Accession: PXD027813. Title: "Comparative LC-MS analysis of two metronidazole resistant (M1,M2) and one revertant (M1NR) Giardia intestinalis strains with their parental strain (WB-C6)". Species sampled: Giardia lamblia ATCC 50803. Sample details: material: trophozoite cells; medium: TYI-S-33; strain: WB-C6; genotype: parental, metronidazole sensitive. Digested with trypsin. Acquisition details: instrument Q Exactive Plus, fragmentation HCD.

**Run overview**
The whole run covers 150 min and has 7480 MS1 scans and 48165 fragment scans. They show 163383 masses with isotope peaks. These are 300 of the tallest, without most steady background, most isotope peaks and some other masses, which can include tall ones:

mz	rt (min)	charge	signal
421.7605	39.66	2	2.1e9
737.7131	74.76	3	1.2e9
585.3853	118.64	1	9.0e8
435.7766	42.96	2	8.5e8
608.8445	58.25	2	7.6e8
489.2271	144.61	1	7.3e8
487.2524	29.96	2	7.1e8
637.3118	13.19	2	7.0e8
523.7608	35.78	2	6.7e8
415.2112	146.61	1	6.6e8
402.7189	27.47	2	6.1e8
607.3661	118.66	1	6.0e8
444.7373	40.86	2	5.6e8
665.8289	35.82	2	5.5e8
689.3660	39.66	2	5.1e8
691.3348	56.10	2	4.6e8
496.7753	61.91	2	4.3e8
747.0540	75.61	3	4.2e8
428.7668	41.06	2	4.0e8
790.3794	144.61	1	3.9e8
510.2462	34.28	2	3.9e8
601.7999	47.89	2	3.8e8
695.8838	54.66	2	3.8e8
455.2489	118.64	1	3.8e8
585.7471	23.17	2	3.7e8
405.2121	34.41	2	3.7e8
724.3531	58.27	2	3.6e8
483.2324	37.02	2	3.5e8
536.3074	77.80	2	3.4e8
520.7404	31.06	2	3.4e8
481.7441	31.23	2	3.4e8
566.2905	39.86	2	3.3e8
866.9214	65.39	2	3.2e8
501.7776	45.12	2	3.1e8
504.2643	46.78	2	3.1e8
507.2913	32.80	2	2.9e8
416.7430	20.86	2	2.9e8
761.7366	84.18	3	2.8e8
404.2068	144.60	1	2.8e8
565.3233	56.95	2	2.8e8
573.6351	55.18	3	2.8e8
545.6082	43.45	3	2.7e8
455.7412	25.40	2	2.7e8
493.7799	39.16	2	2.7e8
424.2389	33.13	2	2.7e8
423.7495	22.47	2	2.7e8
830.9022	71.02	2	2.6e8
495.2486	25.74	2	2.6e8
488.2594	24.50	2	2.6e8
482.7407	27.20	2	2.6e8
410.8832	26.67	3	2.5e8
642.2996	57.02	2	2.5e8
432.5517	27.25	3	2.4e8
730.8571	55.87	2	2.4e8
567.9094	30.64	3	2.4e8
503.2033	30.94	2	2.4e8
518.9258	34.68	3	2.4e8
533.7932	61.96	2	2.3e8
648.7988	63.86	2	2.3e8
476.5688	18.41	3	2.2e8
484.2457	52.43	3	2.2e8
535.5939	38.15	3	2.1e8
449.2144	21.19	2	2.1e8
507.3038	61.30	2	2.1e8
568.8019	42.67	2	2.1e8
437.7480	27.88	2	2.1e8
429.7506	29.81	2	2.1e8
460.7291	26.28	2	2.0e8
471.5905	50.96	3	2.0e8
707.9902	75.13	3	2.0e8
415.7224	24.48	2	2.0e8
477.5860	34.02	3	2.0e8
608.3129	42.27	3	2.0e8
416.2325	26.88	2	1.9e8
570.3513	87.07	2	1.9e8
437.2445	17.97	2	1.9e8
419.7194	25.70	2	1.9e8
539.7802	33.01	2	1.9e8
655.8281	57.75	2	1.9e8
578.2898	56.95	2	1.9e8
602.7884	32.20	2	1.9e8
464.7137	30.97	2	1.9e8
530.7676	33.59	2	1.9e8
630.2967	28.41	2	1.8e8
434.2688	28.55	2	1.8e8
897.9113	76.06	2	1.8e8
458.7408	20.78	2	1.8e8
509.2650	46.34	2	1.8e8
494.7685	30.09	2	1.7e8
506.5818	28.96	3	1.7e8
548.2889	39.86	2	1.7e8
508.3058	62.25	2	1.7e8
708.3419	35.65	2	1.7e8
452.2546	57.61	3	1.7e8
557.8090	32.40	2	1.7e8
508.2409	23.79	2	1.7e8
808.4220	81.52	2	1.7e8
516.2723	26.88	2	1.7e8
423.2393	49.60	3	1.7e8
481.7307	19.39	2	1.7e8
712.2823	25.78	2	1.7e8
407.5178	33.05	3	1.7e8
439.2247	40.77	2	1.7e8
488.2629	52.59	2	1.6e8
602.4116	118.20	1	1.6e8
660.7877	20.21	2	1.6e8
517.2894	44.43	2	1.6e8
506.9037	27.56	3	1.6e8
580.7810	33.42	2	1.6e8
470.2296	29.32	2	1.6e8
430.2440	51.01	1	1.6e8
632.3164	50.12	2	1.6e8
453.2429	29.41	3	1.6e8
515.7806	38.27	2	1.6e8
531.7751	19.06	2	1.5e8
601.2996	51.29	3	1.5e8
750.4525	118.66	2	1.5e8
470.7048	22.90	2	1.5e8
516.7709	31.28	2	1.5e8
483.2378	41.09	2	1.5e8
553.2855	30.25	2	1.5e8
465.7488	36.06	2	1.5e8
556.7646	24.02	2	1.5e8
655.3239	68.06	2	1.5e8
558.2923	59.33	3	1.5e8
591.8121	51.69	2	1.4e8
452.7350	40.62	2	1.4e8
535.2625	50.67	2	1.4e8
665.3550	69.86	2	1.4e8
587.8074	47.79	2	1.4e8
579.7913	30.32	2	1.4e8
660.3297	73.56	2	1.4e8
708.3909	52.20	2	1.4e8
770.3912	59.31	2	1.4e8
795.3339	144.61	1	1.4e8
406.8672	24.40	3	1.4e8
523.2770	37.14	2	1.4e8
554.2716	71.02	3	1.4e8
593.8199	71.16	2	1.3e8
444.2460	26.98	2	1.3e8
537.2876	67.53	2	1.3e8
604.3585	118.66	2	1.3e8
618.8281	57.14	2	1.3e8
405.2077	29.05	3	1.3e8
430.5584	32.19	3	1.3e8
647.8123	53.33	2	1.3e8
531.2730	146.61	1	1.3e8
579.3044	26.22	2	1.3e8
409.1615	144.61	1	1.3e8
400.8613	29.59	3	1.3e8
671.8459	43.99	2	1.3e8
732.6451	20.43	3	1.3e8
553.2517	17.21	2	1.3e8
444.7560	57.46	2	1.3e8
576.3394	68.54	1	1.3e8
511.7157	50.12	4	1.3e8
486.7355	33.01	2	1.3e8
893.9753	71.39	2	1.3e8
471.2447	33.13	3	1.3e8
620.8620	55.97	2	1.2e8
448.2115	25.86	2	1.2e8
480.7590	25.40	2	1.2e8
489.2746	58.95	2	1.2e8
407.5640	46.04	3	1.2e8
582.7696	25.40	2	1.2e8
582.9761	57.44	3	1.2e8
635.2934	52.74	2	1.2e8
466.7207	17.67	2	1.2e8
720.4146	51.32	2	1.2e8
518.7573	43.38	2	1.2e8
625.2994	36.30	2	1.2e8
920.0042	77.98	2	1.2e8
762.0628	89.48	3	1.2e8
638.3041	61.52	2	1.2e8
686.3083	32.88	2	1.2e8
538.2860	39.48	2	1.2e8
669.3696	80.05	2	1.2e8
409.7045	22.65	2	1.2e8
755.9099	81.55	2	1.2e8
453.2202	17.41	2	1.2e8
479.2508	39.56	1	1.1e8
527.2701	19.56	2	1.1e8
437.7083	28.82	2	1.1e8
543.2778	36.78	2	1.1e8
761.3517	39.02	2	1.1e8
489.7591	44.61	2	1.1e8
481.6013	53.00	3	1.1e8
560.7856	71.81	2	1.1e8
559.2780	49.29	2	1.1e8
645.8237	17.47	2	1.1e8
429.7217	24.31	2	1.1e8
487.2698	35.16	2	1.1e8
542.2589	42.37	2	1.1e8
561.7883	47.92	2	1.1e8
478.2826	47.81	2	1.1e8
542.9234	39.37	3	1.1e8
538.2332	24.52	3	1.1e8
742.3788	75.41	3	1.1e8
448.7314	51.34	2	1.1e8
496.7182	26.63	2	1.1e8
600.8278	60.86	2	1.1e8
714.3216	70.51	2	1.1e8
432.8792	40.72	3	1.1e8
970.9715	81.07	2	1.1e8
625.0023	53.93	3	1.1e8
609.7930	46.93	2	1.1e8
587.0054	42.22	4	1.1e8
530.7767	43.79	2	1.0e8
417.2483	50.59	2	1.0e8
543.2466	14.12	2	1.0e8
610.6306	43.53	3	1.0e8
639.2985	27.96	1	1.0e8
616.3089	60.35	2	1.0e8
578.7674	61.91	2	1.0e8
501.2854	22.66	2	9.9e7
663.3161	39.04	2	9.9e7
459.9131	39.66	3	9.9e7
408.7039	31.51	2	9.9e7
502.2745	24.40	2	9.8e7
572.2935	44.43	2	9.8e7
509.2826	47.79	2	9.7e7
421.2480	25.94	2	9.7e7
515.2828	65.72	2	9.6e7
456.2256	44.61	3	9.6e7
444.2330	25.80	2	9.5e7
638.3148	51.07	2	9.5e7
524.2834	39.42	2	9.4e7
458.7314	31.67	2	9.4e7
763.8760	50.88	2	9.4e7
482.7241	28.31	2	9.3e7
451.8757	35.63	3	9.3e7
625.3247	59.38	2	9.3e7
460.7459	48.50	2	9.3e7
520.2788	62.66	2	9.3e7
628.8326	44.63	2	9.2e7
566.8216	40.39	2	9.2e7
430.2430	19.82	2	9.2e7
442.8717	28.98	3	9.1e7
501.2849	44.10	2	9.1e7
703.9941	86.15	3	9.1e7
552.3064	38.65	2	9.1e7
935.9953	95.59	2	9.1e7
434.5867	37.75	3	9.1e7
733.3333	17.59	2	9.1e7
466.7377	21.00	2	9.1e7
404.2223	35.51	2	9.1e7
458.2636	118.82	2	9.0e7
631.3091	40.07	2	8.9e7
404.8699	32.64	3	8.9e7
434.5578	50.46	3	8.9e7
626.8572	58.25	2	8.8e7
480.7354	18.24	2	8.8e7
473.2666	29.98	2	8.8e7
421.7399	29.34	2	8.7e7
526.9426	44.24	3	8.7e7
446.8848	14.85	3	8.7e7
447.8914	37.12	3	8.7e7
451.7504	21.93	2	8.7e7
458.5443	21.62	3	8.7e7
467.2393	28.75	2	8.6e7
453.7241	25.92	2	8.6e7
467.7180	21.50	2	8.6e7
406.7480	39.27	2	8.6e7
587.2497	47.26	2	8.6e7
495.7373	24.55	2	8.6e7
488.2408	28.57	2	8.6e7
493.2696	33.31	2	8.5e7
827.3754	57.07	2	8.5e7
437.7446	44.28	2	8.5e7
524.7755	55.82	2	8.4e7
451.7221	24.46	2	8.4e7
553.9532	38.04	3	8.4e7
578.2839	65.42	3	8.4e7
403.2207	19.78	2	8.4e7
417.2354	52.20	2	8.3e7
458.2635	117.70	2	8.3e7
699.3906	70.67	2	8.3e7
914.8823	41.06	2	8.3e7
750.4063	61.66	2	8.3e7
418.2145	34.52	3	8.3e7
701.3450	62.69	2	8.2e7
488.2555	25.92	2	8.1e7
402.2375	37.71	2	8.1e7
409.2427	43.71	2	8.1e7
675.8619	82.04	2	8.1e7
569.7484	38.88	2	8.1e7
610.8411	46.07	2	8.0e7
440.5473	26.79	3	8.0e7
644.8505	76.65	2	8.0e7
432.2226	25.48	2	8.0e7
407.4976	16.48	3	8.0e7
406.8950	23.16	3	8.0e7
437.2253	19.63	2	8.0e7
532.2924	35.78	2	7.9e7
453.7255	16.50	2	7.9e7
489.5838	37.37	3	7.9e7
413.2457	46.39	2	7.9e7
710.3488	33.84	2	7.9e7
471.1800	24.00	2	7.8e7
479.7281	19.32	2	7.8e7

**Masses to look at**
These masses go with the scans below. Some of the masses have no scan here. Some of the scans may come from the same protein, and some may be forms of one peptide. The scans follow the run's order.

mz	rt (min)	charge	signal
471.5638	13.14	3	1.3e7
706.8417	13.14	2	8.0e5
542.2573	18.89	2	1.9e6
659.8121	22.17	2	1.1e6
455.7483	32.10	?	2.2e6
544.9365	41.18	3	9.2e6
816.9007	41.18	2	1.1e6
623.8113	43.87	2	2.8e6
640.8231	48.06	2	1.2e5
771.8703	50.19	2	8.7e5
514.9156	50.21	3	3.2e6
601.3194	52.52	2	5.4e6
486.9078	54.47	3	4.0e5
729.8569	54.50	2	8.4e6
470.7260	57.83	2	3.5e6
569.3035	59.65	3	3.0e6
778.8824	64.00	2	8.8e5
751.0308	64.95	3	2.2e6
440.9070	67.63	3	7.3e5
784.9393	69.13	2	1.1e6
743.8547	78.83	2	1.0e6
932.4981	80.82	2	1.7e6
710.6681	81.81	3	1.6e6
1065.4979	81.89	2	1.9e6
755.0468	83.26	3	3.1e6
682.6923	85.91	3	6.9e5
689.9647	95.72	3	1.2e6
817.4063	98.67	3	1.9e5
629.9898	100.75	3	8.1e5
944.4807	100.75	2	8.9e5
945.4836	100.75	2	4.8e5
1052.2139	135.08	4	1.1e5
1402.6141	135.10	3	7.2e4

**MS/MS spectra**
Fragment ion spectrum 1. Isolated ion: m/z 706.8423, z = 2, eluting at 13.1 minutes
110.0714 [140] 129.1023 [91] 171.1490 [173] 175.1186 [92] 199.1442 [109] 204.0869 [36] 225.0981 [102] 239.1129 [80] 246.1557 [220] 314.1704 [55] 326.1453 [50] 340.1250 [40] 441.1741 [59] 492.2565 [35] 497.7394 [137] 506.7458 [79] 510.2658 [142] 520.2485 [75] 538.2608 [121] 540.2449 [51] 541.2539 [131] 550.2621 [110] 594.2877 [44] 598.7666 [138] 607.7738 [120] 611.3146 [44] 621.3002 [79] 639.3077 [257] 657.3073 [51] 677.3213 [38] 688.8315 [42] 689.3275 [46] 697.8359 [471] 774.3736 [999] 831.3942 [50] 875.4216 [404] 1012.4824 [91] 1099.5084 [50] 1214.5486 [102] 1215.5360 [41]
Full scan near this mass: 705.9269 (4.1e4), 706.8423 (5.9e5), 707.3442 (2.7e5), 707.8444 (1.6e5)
Peak annotations:
y7 774.3736
parent-H2O^2 697.8359
y8 875.4216
b6 639.3077
y2 246.1557
a2 171.1490
a5 510.2658
imm. H 110.0714
y11-H2O^2 598.7666
y9-H2O^2 497.7394
y10-H2O^2 541.2539
b5 538.2608
y11^2 607.7738
y10^2 550.2621
b2 199.1442
internal-SH 225.0981
y11 1214.5486
y1 175.1186
y9 1012.4824
internal-HT 239.1129
y9^2 506.7458
b6-H2O 621.3002
b5-H2O 520.2485
internal-DSHT 441.1741
b3 314.1704
y12^2 657.3073
internal-SHT 326.1453
y10 1099.5084
a6 611.3146
internal-DSH 340.1250
y6 677.3213
Best match: VVDSHTPSNTEAR [0.99]
From: Ankyrin repeat protein 1 (GL50803_0011164, A8B821)

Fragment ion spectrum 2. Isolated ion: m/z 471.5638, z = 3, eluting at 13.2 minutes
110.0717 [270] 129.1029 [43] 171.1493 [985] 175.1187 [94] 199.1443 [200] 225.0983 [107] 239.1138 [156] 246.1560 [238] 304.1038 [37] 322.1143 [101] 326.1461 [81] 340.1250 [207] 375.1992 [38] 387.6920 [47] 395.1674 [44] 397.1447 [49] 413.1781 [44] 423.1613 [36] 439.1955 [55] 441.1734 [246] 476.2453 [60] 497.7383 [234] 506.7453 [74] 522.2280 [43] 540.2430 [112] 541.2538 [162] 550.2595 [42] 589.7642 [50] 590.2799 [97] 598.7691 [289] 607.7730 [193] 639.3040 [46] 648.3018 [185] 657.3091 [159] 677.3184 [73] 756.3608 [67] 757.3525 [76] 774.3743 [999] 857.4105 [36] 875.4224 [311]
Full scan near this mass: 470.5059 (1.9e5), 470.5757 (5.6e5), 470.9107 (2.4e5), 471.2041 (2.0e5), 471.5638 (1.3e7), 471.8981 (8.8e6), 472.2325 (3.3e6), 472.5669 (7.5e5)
The same neutral mass as scan 1, in a different charge state and at about the same time. Recurring here: scan 1's y2, y6, y7, y8, y9^2, y10^2, y11^2 and y12^2.
Peak annotations:
y7 774.3743
a2 171.1493
y8 875.4224
y11-H2O^2 598.7691
imm. H 110.0717
internal-DSHT 441.1734
y2 246.1560
y9-H2O^2 497.7383
internal-DSH 340.1250
b2 199.1443
y11^2 607.7730
y12-H2O^2 648.3018
y10-H2O^2 541.2538
y12^2 657.3091
internal-HT 239.1138
internal-SH 225.0983
internal-DSH-H2O 322.1143
y1 175.1187
internal-SHT 326.1461
y7-NH3 757.3525
y9^2 506.7453
y6 677.3184
y7-H2O 756.3608
y4 476.2453
internal-VDSH 439.1955
y7^2 387.6920
b6 639.3040
y10^2 550.2595
y3 375.1992
y8-H2O 857.4105
Best match: VVDSHTPSNTEAR [0.99]
From: Ankyrin repeat protein 1 (GL50803_0011164, A8B821)

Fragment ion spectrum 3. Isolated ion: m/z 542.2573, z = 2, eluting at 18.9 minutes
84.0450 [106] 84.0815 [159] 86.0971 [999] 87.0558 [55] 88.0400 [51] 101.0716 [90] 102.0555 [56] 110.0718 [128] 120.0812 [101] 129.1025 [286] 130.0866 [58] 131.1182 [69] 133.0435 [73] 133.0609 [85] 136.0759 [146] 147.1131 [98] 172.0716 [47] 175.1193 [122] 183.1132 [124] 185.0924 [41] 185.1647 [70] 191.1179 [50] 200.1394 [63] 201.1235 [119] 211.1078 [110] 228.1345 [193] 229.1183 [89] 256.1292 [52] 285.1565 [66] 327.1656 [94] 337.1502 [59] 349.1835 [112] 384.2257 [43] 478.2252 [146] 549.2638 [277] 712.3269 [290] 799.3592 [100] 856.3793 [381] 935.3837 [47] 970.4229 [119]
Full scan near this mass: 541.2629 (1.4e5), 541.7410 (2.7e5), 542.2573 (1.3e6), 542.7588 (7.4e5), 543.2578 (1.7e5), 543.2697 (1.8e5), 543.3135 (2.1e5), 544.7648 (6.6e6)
Peak annotations:
imm. L/I 86.0971
y8 856.3793
y6 712.3269
y5 549.2638
b2 228.1345
imm. Y 136.0759
y4 478.2252
y1 175.1193
y9 970.4229
y3 349.1835
b2-NH3 211.1078
imm. E-H2O 84.0450
y7 799.3592
b3 285.1565
a2 200.1394
imm. E 102.0555
imm. N 87.0558
internal-NG 172.0716
Best match: LNGSYAESSR [0.99]
From: Alpha-SNAP (GL50803_0017224, A8B9B7)

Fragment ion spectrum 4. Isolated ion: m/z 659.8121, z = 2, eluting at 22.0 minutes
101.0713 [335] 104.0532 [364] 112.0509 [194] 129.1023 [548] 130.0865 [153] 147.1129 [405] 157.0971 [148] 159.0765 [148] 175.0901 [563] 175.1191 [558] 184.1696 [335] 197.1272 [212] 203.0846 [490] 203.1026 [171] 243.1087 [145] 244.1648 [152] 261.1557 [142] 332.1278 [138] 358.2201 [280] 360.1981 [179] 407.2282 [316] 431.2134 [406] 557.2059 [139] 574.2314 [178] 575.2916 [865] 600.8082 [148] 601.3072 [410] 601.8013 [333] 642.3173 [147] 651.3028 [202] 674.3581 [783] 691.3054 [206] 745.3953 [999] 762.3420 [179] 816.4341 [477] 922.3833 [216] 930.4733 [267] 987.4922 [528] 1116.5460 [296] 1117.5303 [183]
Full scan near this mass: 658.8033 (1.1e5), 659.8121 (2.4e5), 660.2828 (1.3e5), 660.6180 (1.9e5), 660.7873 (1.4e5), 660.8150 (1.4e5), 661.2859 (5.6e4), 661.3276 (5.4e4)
Peak annotations:
y7 745.3953
y5 575.2916
y6 674.3581
a2 175.0901
y1 175.1191
y10 987.4922
b2 203.0846
y8 816.4341
imm. M 104.0532
imm. Q 101.0713
y11 1116.5460
y9 930.4733
parent-NH3^2 651.3028
y3 360.1981
b6 574.2314
internal-GNA 243.1087
b6-NH3 557.2059
b3 332.1278
Best match: MAEGNAAVSQANR [0.99]
From: Ankyrin repeat protein 1 (GL50803_0011164, A8B821)

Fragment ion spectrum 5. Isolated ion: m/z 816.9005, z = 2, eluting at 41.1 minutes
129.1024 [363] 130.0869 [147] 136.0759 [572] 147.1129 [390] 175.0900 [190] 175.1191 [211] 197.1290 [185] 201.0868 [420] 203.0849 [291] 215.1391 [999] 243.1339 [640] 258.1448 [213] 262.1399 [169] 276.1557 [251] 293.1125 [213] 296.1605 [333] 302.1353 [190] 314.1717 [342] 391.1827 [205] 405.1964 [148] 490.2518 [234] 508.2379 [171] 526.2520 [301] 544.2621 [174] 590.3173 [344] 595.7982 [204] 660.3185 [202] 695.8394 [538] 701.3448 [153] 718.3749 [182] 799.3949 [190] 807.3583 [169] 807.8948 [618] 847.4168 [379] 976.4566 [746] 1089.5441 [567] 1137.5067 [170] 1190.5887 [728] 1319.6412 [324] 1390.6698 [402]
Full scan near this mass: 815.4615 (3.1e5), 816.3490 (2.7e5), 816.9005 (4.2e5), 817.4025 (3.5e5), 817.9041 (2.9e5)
Peak annotations:
a2 215.1391
y8 976.4566
y10 1190.5887
b2 243.1339
parent-H2O^2 807.8948
y9 1089.5441
y12^2 695.8394
internal-AE 201.0868
y12 1390.6698
y1 147.1129
y7 847.4168
y1-H2O 129.1024
y5 590.3173
b3 314.1717
b3-H2O 296.1605
y11 1319.6412
b5-H2O 526.2520
y2 276.1557
y2-H2O 258.1448
y10^2 595.7982
y11^2 660.3185
internal-AET 302.1353
y6 718.3749
b5 544.2621
y6-NH3 701.3448
y3 405.1964
y1-NH3 130.0869
Best match: ELAETLEEQGKEEK [0.99]
From: Alpha-SNAP (GL50803_0017224, A8B9B7)

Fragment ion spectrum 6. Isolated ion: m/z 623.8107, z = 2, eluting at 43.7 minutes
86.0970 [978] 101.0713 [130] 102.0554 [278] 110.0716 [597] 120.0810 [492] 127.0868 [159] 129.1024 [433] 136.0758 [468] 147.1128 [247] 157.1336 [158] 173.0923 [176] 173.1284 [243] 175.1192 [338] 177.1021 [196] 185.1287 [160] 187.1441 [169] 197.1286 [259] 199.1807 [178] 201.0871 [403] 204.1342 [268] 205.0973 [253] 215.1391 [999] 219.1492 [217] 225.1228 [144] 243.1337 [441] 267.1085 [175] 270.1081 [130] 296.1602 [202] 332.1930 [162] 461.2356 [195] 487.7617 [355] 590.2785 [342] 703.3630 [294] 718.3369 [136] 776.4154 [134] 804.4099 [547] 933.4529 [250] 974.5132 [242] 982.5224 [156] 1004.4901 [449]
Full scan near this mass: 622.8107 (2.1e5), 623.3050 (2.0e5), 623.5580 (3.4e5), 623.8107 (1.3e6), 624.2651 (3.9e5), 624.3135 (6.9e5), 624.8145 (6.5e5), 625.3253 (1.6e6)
Relative to scan 5, the neutral mass is about 386.18 Da lighter. The peaks in common include that scan's b2 and y1. Moved by the same mass: that scan's y5 to 204.1342 (y2 here), y6 to 332.1930 (y3 here), y7 to 461.2356 (y4 here), y8 to 590.2785 (y5 here), y9 to 703.3630 (y6 here).
Peak annotations:
a2 215.1391
imm. L/I 86.0970
y7 804.4099
y9 1004.4901
b2 243.1337
y1-H2O 129.1024
internal-AE 201.0871
y5 590.2785
y6 703.3630
a1 102.0554
y2 204.1342
y8 933.4529
y1 147.1128
b3-H2O 296.1602
y4 461.2356
internal-AE-CO 173.0923
y3 332.1930
internal-LA 185.1287
internal-LA-CO 157.1336
b2-H2O 225.1228
imm. Q 101.0713
Best match: ELAETLEEQGK [0.99]
From: Alpha-SNAP (GL50803_0017224, A8B9B7)

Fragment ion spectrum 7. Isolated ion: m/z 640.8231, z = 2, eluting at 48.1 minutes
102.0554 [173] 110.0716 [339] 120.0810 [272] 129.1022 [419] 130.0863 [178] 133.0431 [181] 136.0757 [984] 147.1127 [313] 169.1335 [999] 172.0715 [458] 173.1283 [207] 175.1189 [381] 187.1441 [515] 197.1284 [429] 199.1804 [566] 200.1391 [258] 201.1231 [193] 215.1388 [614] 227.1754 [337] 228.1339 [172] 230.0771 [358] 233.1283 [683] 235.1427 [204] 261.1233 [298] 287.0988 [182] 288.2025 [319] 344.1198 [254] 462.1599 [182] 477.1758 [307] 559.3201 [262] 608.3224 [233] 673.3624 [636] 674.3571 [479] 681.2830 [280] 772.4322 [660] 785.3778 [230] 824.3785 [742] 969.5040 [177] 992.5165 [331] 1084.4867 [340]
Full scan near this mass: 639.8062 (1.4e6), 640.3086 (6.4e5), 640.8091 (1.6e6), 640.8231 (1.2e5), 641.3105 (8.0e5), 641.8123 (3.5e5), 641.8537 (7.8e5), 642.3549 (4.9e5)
Peak annotations:
a2 199.1804
y1-H2O 129.1022
b2 227.1754
y1 147.1127
y6 681.2830
imm. C(cam) 133.0431
y1-NH3 130.0863
imm. E 102.0554
Best match: LLEEIGTDC[+57.0215]TK isolated at M+2 [0.55]
From: Alpha-SNAP (GL50803_0017224, A8B9B7), if the peptide is right

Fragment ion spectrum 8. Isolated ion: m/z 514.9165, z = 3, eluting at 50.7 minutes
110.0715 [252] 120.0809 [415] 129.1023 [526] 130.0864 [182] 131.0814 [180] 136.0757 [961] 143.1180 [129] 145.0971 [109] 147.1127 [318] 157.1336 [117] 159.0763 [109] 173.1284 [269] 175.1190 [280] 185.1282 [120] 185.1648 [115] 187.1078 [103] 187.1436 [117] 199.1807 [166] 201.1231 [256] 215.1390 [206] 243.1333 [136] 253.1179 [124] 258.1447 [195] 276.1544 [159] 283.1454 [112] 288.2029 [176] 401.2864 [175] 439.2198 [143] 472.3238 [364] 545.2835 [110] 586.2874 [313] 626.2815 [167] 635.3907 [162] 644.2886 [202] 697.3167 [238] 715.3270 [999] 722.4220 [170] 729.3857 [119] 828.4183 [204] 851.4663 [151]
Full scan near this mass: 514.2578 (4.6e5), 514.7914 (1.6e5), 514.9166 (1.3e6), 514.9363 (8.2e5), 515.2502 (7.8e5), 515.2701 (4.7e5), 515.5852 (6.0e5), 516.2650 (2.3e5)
Peak annotations:
b7 715.3270
imm. Y 136.0757
y1-H2O 129.1023
imm. F 120.0809
y1 147.1127
y4 586.2874
b7-H2O 697.3167
internal-IE-CO 215.1390
b8 828.4183
b6 644.2886
y2-H2O 258.1447
y1-NH3 130.0864
internal-SA-CO 131.0814
b6-H2O 626.2815
y2 276.1544
y3 439.2198
internal-IE 243.1333
internal-AI 185.1282
internal-AI-CO 157.1336
internal-SA 159.0763
Best match: KPDTDSAIEFYEK [0.99]
From: Alpha-SNAP (GL50803_0017224, A8B9B7)

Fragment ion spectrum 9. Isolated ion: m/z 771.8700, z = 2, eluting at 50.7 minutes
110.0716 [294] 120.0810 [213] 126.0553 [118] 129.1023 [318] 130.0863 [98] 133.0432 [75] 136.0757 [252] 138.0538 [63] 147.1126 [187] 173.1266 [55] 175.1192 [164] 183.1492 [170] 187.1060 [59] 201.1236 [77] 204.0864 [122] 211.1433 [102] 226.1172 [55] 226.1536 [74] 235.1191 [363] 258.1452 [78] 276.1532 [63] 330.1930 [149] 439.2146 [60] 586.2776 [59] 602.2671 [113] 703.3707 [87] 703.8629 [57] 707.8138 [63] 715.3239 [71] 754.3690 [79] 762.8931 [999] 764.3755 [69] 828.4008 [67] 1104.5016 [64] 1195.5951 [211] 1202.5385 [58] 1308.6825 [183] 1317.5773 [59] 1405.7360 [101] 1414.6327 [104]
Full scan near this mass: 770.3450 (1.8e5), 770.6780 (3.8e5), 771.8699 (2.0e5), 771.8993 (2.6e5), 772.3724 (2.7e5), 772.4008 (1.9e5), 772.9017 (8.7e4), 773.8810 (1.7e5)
The same neutral mass as scan 8, in a different charge state and at about the same time. Recurring here: scan 8's b7, b8, y1, y2, y3 and y4.
Peak annotations:
y1-H2O 129.1023
imm. Y 136.0757
imm. F 120.0810
y1 147.1126
y12 1414.6327
y1-NH3 130.0863
y2-H2O 258.1452
b2 226.1536
b7 715.3239
b8 828.4008
b10 1104.5016
y12^2 707.8138
y2 276.1532
y3 439.2146
y11 1317.5773
y4 586.2776
y10 1202.5385
Best match: KPDTDSAIEFYEK [0.99]
From: Alpha-SNAP (GL50803_0017224, A8B9B7)

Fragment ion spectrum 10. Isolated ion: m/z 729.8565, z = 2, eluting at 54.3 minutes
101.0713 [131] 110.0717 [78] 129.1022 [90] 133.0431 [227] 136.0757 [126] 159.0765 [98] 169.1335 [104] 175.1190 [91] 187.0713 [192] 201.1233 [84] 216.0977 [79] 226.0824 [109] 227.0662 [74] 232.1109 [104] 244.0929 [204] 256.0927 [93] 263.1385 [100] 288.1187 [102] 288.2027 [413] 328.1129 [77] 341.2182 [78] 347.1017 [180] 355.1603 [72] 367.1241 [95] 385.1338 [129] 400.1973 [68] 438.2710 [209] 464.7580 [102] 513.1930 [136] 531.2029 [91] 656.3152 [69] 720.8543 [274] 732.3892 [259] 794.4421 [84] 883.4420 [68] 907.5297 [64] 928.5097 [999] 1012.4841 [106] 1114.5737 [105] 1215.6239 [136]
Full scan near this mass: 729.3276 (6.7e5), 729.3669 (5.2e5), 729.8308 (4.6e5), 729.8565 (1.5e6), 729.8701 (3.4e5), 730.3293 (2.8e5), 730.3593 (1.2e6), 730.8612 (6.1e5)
Peak annotations:
y8 928.5097
y2 288.2027
parent-H2O^2 720.8543
y6 732.3892
b2 244.0929
internal-GE 187.0713
y11 1215.6239
b5-H2O 513.1930
a1 101.0713
b4-NH3 385.1338
b2-H2O 226.0824
y10 1114.5737
internal-TGE 288.1187
y8^2 464.7580
internal-TG 159.0765
b5 531.2029
y1 175.1190
internal-VT 201.1233
a2 216.0977
b3-NH3 328.1129
b2-NH3 227.0662
Best match: QDTGEPVTVEDLR [0.99]
From: Ankyrin repeat protein 1 (GL50803_0011164, A8B821)

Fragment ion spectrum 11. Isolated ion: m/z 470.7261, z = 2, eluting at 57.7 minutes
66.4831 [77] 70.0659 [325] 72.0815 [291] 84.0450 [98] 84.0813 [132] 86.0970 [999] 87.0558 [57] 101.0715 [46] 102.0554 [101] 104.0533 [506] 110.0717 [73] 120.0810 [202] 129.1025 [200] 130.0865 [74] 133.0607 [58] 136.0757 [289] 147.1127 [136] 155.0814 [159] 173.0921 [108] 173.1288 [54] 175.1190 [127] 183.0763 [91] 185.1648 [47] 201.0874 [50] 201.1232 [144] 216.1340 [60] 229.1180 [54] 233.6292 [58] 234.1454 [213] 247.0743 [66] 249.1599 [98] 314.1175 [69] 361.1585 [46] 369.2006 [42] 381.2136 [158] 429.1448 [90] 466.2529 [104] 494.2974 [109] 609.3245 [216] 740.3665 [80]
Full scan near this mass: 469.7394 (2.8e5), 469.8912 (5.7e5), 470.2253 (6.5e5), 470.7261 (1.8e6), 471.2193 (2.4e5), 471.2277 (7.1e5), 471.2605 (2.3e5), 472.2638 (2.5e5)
Peak annotations:
imm. L/I 86.0970
imm. M 104.0533
y5 609.3245
y2 234.1454
imm. F 120.0810
y1-H2O 129.1025
y3 381.2136
internal-DL-CO 201.1232
y1 147.1127
imm. K-NH3 84.0813
y4 494.2974
a2 173.0921
a1 102.0554
imm. E-H2O 84.0450
b2-H2O 183.0763
b4-H2O 429.1448
y6 740.3665
y1-NH3 130.0865
b3-H2O 314.1175
internal-MD 247.0743
y2-H2O 216.1340
internal-DL 229.1180
b2 201.0874
Best match: EAMDLFSK [0.99]
From: Alpha-SNAP (GL50803_0017224, A8B9B7)

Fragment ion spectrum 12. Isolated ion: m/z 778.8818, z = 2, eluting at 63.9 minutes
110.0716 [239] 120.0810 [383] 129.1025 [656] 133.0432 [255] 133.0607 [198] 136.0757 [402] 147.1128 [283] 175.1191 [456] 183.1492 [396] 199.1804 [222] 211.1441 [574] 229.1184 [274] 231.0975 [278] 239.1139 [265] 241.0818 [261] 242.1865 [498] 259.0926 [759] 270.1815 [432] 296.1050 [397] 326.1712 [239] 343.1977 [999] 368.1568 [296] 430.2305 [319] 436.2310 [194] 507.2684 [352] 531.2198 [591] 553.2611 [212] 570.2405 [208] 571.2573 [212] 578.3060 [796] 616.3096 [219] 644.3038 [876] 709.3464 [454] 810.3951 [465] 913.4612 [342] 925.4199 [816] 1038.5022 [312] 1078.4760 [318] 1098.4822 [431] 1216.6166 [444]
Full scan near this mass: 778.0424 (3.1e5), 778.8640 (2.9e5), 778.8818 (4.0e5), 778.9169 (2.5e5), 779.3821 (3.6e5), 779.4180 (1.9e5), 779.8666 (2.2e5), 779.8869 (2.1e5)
Peak annotations:
y3 343.1977
b5 644.3038
b4 531.2198
imm. Y 136.0757
y9 913.4612
y4 430.2305
b3 368.1568
y2-NH3 229.1184
b2 239.1139
imm. H 110.0716
y3-NH3 326.1712
a5 616.3096
y1 133.0607
Best match: THEYIPGTVESPLN [0.99]
From: Ankyrin repeat protein 1 (GL50803_0011164, A8B821)

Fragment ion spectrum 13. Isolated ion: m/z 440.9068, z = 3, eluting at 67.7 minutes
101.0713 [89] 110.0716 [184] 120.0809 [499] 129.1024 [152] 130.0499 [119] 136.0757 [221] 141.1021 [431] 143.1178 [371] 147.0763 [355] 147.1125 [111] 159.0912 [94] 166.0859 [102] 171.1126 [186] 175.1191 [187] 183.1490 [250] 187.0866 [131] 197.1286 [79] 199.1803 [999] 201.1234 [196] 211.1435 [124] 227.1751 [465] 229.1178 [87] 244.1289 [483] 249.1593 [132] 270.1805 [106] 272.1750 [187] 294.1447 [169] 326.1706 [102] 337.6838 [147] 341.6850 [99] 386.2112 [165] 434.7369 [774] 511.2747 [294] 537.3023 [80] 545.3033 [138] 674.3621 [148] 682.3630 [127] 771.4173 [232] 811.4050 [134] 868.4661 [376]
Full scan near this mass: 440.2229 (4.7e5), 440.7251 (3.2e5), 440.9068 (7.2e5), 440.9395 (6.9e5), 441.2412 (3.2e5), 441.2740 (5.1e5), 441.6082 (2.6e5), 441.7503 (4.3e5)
Peak annotations:
y9^2 511.2747
a2 272.1750
y1 175.1191
imm. H 110.0716
y5 545.3033
y7 811.4050
y6 682.3630
y6^2 341.6850
imm. W 159.0912
Best match: LWPLEHAIADR [0.90]
From: Ankyrin repeat protein 1 (GL50803_0011164, A8B821)

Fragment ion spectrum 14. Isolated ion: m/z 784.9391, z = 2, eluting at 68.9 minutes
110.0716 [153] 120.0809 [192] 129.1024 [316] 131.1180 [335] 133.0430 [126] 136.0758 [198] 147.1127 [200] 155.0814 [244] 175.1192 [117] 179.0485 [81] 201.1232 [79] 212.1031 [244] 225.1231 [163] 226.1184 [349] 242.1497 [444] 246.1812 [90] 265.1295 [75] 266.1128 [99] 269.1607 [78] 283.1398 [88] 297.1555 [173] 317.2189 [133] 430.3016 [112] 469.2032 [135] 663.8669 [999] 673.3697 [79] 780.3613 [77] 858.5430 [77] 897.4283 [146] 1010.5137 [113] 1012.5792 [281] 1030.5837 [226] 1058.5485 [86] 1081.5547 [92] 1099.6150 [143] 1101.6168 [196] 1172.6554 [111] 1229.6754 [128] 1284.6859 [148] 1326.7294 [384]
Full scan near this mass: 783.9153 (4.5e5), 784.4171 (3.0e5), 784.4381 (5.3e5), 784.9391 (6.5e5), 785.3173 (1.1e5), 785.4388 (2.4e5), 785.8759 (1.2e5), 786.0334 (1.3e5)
Peak annotations:
y14^2 663.8669
b2 242.1497
y14 1326.7294
internal-QP 226.1184
y1-H2O 129.1024
y10-H2O 1012.5792
internal-PG 155.0814
y10 1030.5837
y1 147.1127
y11 1101.6168
internal-PGAA 297.1555
b2-NH3 225.1231
internal-PGAAGD 469.2032
y3 317.2189
y13 1229.6754
y4 430.3016
y12 1172.6554
y2 246.1812
internal-QPG 283.1398
b9-NH3 780.3613
Best match: LQPGAAGDSDLIIAVK isolated at M+1 [0.99]
From: Ankyrin repeat protein 1 (GL50803_0011164, A8B821)

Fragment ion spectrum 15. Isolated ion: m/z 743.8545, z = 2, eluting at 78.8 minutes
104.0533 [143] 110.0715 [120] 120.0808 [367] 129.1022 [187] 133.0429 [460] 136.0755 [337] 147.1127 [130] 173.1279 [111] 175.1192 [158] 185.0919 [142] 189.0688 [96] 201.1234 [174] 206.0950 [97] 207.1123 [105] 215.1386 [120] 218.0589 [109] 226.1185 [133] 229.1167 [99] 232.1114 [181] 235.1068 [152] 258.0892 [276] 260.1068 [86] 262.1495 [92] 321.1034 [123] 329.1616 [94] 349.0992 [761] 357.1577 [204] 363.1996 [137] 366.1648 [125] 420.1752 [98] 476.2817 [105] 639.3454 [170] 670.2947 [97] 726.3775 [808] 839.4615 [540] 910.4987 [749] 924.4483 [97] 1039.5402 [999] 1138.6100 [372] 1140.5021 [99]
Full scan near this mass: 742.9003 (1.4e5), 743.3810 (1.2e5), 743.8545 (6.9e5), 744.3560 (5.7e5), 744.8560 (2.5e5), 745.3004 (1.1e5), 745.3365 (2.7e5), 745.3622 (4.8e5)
Peak annotations:
y9 1039.5402
y6 726.3775
b3 349.0992
y8 910.4987
y7 839.4615
imm. C(cam) 133.0429
y10 1138.6100
imm. Y 136.0755
internal-C[+57.0215]V-CO 232.1114
internal-IS 201.1234
y5 639.3454
y1 175.1192
imm. M 104.0533
y3 363.1996
a3 321.1034
internal-LT 215.1386
internal-IS-CO 173.1279
internal-GC[+57.0215] 218.0589
y4 476.2817
internal-VE 229.1167
b2 189.0688
y2 262.1495
internal-C[+57.0215]V 260.1068
Best match: MGC[+57.0215]VEAISYLTSR [0.99]
From: Ankyrin repeat protein 1 (GL50803_0011164, A8B821)

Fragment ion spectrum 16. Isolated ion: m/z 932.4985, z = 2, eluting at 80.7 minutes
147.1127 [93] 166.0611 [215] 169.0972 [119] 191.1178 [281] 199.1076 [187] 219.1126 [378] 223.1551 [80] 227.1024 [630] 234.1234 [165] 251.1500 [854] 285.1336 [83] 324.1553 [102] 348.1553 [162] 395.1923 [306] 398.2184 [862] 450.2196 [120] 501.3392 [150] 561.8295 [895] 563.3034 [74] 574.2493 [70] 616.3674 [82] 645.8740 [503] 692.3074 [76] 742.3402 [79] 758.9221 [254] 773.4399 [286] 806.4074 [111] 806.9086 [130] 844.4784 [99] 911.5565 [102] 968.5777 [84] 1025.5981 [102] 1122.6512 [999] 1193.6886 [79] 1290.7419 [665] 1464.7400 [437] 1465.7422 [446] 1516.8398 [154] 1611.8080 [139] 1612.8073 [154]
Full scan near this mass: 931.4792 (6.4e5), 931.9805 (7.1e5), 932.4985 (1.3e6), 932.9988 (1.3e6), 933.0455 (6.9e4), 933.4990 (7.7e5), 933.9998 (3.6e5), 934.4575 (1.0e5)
Peak annotations:
y12 1122.6512
y12^2 561.8295
y14 1290.7419
internal-EP 227.1024
y14^2 645.8740
b2 219.1126
internal-PEPA 395.1923
a2 191.1178
y16^2 758.9221
internal-EP-CO 199.1076
b3 348.1553
y16 1516.8398
y5 501.3392
internal-PA 169.0972
internal-PEP 324.1553
y9 911.5565
y11 1025.5981
y1 147.1127
y10 968.5777
y6 616.3674
b7 742.3402
y13 1193.6886
b5 574.2493
Best match: AFEPEPAPGGPVVDGLALK [0.99]
From: Ankyrin repeat protein 1 (GL50803_0011164, A8B821)
Further peaks fit a co-eluting peptide: IHFPLC[+57.0215]SYAPIISSEK [z=2] - b2 251.1500, b3 398.2184, y4 450.2196, y5 563.3034, y7 773.4399, y8 844.4784, y13 1464.7400, y14 1611.8080

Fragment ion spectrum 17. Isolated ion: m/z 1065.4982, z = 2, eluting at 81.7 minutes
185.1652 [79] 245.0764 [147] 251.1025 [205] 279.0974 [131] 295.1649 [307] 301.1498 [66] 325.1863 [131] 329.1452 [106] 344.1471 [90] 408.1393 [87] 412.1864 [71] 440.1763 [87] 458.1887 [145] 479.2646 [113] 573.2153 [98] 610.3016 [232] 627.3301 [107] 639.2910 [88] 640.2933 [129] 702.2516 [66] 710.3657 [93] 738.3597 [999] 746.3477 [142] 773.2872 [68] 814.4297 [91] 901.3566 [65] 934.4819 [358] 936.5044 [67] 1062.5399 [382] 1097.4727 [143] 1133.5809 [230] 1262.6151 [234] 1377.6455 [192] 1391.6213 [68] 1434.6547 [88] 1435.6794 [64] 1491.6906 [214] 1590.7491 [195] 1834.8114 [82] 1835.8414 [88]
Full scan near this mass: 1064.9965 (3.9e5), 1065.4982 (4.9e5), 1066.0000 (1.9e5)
Peak annotations:
b6 738.3597
b9 1062.5399
b8 934.4819
y2 295.1649
b11 1262.6151
b5 610.3016
b10 1133.5809
b14 1491.6906
internal-DY-CO 251.1025
b15 1590.7491
b12 1377.6455
internal-ED 245.0764
b14^2 746.3477
internal-DY 279.0974
internal-QPV 325.1863
internal-PVQAED 640.2933
b4 479.2646
internal-QAE 329.1452
a6 710.3657
internal-VED 344.1471
b13 1434.6547
internal-EDY 408.1393
b17 1834.8114
a2 185.1652
y13 1391.6213
Best match: VLEHMQPVQAEDGGVEDYL isolated at M+1 [0.99]
From: Alpha-SNAP (GL50803_0017224, A8B9B7)

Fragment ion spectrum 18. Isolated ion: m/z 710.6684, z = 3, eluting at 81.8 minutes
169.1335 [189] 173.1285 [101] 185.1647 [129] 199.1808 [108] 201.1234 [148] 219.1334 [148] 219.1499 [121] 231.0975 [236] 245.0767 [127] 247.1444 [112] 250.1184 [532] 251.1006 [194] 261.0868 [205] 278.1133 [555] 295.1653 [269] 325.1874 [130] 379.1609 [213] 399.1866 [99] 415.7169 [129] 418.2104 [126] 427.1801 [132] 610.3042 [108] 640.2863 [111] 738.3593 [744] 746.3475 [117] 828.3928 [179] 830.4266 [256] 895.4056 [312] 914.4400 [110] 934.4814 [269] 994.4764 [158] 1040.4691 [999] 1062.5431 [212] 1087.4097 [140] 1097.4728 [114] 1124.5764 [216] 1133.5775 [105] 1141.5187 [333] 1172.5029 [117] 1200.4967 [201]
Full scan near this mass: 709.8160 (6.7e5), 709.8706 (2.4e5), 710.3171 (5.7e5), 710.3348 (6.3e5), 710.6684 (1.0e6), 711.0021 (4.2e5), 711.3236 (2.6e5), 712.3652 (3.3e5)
Peak annotations:
b6 738.3593
b8 934.4814
y2 295.1653
b9 1062.5431
internal-QPV 325.1874
a2 185.1647
b7^2 418.2104
b14^2 746.3475
b5 610.3042
b10 1133.5775
Best match: VLEHMQPVQAEDGGVEDYL isolated at M+1 [0.90]
From: Alpha-SNAP (GL50803_0017224, A8B9B7)

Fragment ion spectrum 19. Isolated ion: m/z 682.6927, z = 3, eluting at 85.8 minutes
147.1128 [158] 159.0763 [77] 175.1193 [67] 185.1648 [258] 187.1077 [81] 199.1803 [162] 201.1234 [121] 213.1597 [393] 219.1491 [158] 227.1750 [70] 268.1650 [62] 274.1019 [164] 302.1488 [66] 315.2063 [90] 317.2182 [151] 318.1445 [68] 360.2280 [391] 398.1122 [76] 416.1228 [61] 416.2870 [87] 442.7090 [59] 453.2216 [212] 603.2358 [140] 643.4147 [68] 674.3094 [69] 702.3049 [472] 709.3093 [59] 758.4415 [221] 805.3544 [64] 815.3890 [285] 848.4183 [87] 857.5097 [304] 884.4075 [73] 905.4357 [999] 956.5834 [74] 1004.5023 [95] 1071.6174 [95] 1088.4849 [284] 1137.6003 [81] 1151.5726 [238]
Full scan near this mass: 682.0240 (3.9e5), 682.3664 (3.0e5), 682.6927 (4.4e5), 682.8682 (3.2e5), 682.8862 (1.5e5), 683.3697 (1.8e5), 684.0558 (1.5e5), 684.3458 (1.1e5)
Peak annotations:
b6 702.3049
y8 857.5097
b7 815.3890
b10 1088.4849
y7 758.4415
internal-SAD 274.1019
y1 147.1128
y3 317.2182
b5 603.2358
y4 416.2870
y9 956.5834
b8-H2O 884.4075
a6 674.3094
y6 643.4147
b8-H2O^2 442.7090
Best match: RDDESVISADVVDNIVAVK isolated at M+2 [0.99]
From: Ankyrin repeat protein 1 (GL50803_0011164, A8B821)

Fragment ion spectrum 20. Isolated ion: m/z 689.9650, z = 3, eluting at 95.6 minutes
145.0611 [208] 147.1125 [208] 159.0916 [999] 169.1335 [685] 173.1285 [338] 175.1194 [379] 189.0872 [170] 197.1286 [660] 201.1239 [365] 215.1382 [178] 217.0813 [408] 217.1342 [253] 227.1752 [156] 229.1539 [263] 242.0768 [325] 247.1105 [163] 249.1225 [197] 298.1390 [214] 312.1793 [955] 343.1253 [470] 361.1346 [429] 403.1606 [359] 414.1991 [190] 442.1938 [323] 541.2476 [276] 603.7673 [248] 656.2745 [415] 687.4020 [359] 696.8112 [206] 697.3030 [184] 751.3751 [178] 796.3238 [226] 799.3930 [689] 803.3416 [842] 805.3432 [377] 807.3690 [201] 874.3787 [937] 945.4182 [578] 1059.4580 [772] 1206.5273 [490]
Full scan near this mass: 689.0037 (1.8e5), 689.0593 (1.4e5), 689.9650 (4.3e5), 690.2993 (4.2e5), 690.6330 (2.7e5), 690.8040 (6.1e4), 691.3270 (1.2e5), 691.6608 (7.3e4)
Peak annotations:
imm. W 159.0916
y2 312.1793
y7 874.3787
y6 803.3416
y9 1059.4580
y8 945.4182
y10 1206.5273
b4-H2O 343.1253
b4 361.1346
y5 656.2745
internal-DT 217.0813
y1 175.1194
internal-TV 201.1239
internal-TDW 403.1606
internal-TV-CO 173.1285
b3-H2O 242.0768
b5-H2O 442.1938
y4 541.2476
y10^2 603.7673
y13-NH3^2 796.3238
b2 145.0611
y11^2 696.8112
internal-DT-CO 189.0872
Best match: GSDTVTDWFNAAFDNDHR [0.99]
From: Ankyrin repeat protein 1 (GL50803_0011164, A8B821)

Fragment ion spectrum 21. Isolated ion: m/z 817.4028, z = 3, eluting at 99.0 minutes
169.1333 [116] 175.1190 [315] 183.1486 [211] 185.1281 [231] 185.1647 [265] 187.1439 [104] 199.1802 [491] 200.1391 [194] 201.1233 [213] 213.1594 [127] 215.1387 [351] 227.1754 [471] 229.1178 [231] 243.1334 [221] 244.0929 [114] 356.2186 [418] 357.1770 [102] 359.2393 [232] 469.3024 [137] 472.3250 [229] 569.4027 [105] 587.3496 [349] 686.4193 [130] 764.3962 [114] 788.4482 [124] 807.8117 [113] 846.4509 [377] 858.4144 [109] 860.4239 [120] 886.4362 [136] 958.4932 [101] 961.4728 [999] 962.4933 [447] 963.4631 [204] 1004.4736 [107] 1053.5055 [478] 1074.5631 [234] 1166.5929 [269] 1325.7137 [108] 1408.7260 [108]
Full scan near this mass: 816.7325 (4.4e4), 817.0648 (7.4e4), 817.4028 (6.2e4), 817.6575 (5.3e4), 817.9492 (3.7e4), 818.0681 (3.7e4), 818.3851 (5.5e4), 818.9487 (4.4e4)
Peak annotations:
y8 961.4728
y7 846.4509
y5 587.3496
y1 175.1190
y9 1074.5631
y3 359.2393
b2 229.1178
y4 472.3250
a2 201.1233
y6 686.4193
b9 860.4239
Best match: IDGSTALMAAASNGNIDC[+57.0215]VDILAR isolated at M+2 [0.90]
From: Ankyrin repeat protein 1 (GL50803_0011164, A8B821)

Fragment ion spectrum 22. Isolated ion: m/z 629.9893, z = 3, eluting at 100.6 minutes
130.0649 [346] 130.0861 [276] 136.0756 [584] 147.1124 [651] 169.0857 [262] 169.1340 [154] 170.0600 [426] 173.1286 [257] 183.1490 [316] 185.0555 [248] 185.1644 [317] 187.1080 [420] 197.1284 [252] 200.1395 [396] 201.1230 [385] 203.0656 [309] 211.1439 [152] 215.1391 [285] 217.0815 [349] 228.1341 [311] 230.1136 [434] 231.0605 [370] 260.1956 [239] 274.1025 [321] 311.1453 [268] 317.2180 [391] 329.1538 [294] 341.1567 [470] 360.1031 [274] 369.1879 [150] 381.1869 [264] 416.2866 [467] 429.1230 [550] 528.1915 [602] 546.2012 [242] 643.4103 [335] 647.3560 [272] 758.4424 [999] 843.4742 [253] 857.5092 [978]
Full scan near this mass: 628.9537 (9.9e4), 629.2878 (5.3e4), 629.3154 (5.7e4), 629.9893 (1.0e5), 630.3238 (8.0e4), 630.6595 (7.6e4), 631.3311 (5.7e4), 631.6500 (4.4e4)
Peak annotations:
y7 758.4424
y8 857.5092
y1 147.1124
b5-H2O 528.1915
b4-H2O 429.1230
y4 416.2866
internal-SV 187.1080
internal-NI-CO 200.1395
y3 317.2180
internal-IS 201.1230
b2 231.0605
internal-ES 217.0815
y6 643.4103
internal-SAD 274.1025
internal-NI 228.1341
a2 203.0656
y1-NH3 130.0861
b3 360.1031
internal-IS-CO 173.1286
b5 546.2012
Best match: DDESVISADVVDNIVAVK [0.99]
From: Ankyrin repeat protein 1 (GL50803_0011164, A8B821)

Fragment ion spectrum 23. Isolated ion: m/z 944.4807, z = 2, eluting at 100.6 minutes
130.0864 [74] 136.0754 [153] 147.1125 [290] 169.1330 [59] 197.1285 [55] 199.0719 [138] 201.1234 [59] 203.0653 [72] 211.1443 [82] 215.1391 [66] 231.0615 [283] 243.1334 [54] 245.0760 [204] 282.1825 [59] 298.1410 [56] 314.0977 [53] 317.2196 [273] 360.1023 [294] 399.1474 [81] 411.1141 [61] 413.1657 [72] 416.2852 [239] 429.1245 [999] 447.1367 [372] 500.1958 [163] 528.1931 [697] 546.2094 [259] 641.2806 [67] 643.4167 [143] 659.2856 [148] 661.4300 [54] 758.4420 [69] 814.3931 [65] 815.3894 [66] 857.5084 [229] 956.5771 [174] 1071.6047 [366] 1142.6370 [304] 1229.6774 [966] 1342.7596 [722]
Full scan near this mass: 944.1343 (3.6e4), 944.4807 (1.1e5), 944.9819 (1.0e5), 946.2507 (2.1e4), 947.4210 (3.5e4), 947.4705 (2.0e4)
The same neutral mass as scan 22, at another charge and at about the same time. Shared peaks include scan 22's b3, b5, y1, y3, y4, y6, y7 and y8.
Peak annotations:
b4-H2O 429.1245
y12 1229.6774
y13 1342.7596
b5-H2O 528.1931
b4 447.1367
y10 1071.6047
y11 1142.6370
b3 360.1023
y1 147.1125
b2 231.0615
y3 317.2196
b5 546.2094
y4 416.2852
y8 857.5084
internal-DE 245.0760
y9 956.5771
b6 659.2856
y6 643.4167
y1-NH3 130.0864
a2 203.0653
y7 758.4420
b6-H2O 641.2806
internal-IS 201.1234
Best match: DDESVISADVVDNIVAVK [0.99]
From: Ankyrin repeat protein 1 (GL50803_0011164, A8B821)

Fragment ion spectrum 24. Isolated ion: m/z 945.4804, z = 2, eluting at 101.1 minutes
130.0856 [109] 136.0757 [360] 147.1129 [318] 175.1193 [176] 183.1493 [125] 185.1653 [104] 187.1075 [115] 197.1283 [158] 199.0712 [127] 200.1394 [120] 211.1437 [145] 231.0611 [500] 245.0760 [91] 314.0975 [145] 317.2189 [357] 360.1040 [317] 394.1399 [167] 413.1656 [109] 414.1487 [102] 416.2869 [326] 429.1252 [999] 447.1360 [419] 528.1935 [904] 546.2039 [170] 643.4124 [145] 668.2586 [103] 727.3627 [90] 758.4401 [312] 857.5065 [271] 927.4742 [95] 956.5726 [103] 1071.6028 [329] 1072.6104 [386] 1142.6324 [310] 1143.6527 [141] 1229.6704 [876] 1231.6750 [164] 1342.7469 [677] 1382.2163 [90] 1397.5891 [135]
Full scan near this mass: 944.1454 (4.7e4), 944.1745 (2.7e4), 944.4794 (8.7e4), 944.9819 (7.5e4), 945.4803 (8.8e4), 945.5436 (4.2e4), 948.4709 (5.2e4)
Peak annotations:
b4-H2O 429.1252
b5-H2O 528.1935
y12 1229.6704
y13 1342.7469
b2 231.0611
b4 447.1360
y10 isotope 1072.6104
y3 317.2189
y10 1071.6028
y4 416.2869
y1 147.1129
b3 360.1040
y7 758.4401
y11 1142.6324
y8 857.5065
b5 546.2039
y6 643.4124
internal-SV 187.1075
y1-NH3 130.0856
y9 956.5726
internal-DE 245.0760
Best match: DDESVISADVVDNIVAVK isolated at M+2 [0.99]
From: Ankyrin repeat protein 1 (GL50803_0011164, A8B821)

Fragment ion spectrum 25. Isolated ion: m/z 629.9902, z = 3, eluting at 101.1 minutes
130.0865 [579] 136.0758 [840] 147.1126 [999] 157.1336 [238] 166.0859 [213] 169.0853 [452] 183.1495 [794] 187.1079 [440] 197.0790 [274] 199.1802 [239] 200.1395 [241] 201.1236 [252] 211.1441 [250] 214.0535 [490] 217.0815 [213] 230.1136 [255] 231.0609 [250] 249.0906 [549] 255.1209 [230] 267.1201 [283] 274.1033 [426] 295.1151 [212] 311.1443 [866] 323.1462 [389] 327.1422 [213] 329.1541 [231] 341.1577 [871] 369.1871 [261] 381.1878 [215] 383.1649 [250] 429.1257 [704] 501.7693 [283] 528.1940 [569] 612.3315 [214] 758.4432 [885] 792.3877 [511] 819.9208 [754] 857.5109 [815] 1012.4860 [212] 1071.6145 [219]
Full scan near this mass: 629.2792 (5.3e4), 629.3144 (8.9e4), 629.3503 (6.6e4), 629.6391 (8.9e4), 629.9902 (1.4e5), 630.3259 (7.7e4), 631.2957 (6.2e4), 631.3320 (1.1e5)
The same neutral mass as scan 23, in a different charge state. Recurring here: scan 23's b2, y1, y7, y8 and y10.
Peak annotations:
y1 147.1126
y7 758.4432
y8 857.5109
b4-H2O 429.1257
y1-NH3 130.0865
b5-H2O 528.1940
internal-SAD 274.1033
b2 231.0609
y10 1071.6145
Best match: DDESVISADVVDNIVAVK [0.85]
From: Ankyrin repeat protein 1 (GL50803_0011164, A8B821)

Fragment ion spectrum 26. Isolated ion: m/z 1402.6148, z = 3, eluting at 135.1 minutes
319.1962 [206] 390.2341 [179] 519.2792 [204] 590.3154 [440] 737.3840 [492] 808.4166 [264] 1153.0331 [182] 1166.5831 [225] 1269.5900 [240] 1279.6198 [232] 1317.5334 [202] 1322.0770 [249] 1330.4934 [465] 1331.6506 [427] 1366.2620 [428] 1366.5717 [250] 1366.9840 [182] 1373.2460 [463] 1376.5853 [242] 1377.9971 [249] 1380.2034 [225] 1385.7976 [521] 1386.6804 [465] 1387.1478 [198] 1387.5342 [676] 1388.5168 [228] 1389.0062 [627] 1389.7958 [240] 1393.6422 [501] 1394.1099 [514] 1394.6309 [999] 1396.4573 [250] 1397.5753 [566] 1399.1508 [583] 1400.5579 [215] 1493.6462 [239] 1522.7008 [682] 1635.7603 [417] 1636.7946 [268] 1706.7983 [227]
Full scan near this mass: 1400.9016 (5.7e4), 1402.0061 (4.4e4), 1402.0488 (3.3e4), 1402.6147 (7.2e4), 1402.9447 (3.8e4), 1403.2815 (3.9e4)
Peak annotations:
y14 1522.7008
b13-H2O 1397.5753
y13 1393.6422
y7 737.3840
y6 590.3154
y15 1635.7603
y8 808.4166
y12 1279.6198
y16 1706.7983
y3 319.1962
y5 519.2792
y4 390.2341
Best match: YASVDPTFNGSFEC[+57.0215]EFMTQASEALENNDLEAFAEATAK isolated at M+1 [0.85]
From: Alpha-SNAP (GL50803_0017224, A8B9B7)

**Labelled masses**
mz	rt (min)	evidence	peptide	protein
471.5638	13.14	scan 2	VVDSHTPSNTEAR	Ankyrin repeat protein 1 (A8B821)
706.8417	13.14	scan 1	VVDSHTPSNTEAR	Ankyrin repeat protein 1 (A8B821)
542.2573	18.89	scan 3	LNGSYAESSR	Alpha-SNAP (A8B9B7)
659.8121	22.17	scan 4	MAEGNAAVSQANR	Ankyrin repeat protein 1 (A8B821)
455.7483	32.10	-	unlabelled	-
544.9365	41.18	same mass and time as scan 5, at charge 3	ELAETLEEQGKEEK	Alpha-SNAP (A8B9B7)
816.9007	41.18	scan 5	ELAETLEEQGKEEK	Alpha-SNAP (A8B9B7)
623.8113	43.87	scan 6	ELAETLEEQGK	Alpha-SNAP (A8B9B7)
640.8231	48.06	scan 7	LLEEIGTDC[+57.0215]TK isolated at M+2 (uncertain)	Alpha-SNAP (A8B9B7), if the peptide is right
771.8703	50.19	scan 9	KPDTDSAIEFYEK	Alpha-SNAP (A8B9B7)
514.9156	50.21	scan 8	KPDTDSAIEFYEK	Alpha-SNAP (A8B9B7)
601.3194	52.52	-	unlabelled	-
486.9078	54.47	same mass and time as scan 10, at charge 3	QDTGEPVTVEDLR	Ankyrin repeat protein 1 (A8B821)
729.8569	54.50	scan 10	QDTGEPVTVEDLR	Ankyrin repeat protein 1 (A8B821)
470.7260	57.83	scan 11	EAMDLFSK	Alpha-SNAP (A8B9B7)
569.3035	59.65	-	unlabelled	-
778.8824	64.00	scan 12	THEYIPGTVESPLN	Ankyrin repeat protein 1 (A8B821)
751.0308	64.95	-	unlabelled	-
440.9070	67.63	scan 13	LWPLEHAIADR	Ankyrin repeat protein 1 (A8B821)
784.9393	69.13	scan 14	LQPGAAGDSDLIIAVK isolated at M+1	Ankyrin repeat protein 1 (A8B821)
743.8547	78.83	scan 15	MGC[+57.0215]VEAISYLTSR	Ankyrin repeat protein 1 (A8B821)
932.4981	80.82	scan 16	AFEPEPAPGGPVVDGLALK	Ankyrin repeat protein 1 (A8B821)
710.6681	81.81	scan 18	VLEHMQPVQAEDGGVEDYL isolated at M+1	Alpha-SNAP (A8B9B7)
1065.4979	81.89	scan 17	VLEHMQPVQAEDGGVEDYL isolated at M+1	Alpha-SNAP (A8B9B7)
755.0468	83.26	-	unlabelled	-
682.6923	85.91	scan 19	RDDESVISADVVDNIVAVK isolated at M+2	Ankyrin repeat protein 1 (A8B821)
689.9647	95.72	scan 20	GSDTVTDWFNAAFDNDHR	Ankyrin repeat protein 1 (A8B821)
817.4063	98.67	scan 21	IDGSTALMAAASNGNIDC[+57.0215]VDILAR isolated at M+2	Ankyrin repeat protein 1 (A8B821)
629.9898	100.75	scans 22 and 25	DDESVISADVVDNIVAVK	Ankyrin repeat protein 1 (A8B821)
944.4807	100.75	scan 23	DDESVISADVVDNIVAVK	Ankyrin repeat protein 1 (A8B821)
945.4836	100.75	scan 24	DDESVISADVVDNIVAVK isolated at M+2	Ankyrin repeat protein 1 (A8B821)
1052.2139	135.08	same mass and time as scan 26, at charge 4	YASVDPTFNGSFEC[+57.0215]EFMTQASEALENNDLEAFAEATAK isolated at M+1	Alpha-SNAP (A8B9B7)
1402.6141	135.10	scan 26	YASVDPTFNGSFEC[+57.0215]EFMTQASEALENNDLEAFAEATAK isolated at M+1	Alpha-SNAP (A8B9B7)

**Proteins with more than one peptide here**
- Scans 1, 2, 4, 10, 12, 13, 14, 15, 16, 19, 20, 21, 22, 23, 24 and 25: 12 peptides of Ankyrin repeat protein 1 (GL50803_0011164, A8B821). These scans cover residues 2-19, 108-120, 194-225, 321-339, 359-371, 384-397, 495-510, 593-616, 645-655 and 675-687 of its 716 residues.
- Scans 3, 5, 6, 8, 9, 11, 17, 18 and 26: 7 peptides of Alpha-SNAP (GL50803_0017224, A8B9B7). These scans cover residues 26-38, 117-130, 137-144, 166-175, 221-258 and 280-298 of its 298 residues. Scan 7 may belong here too.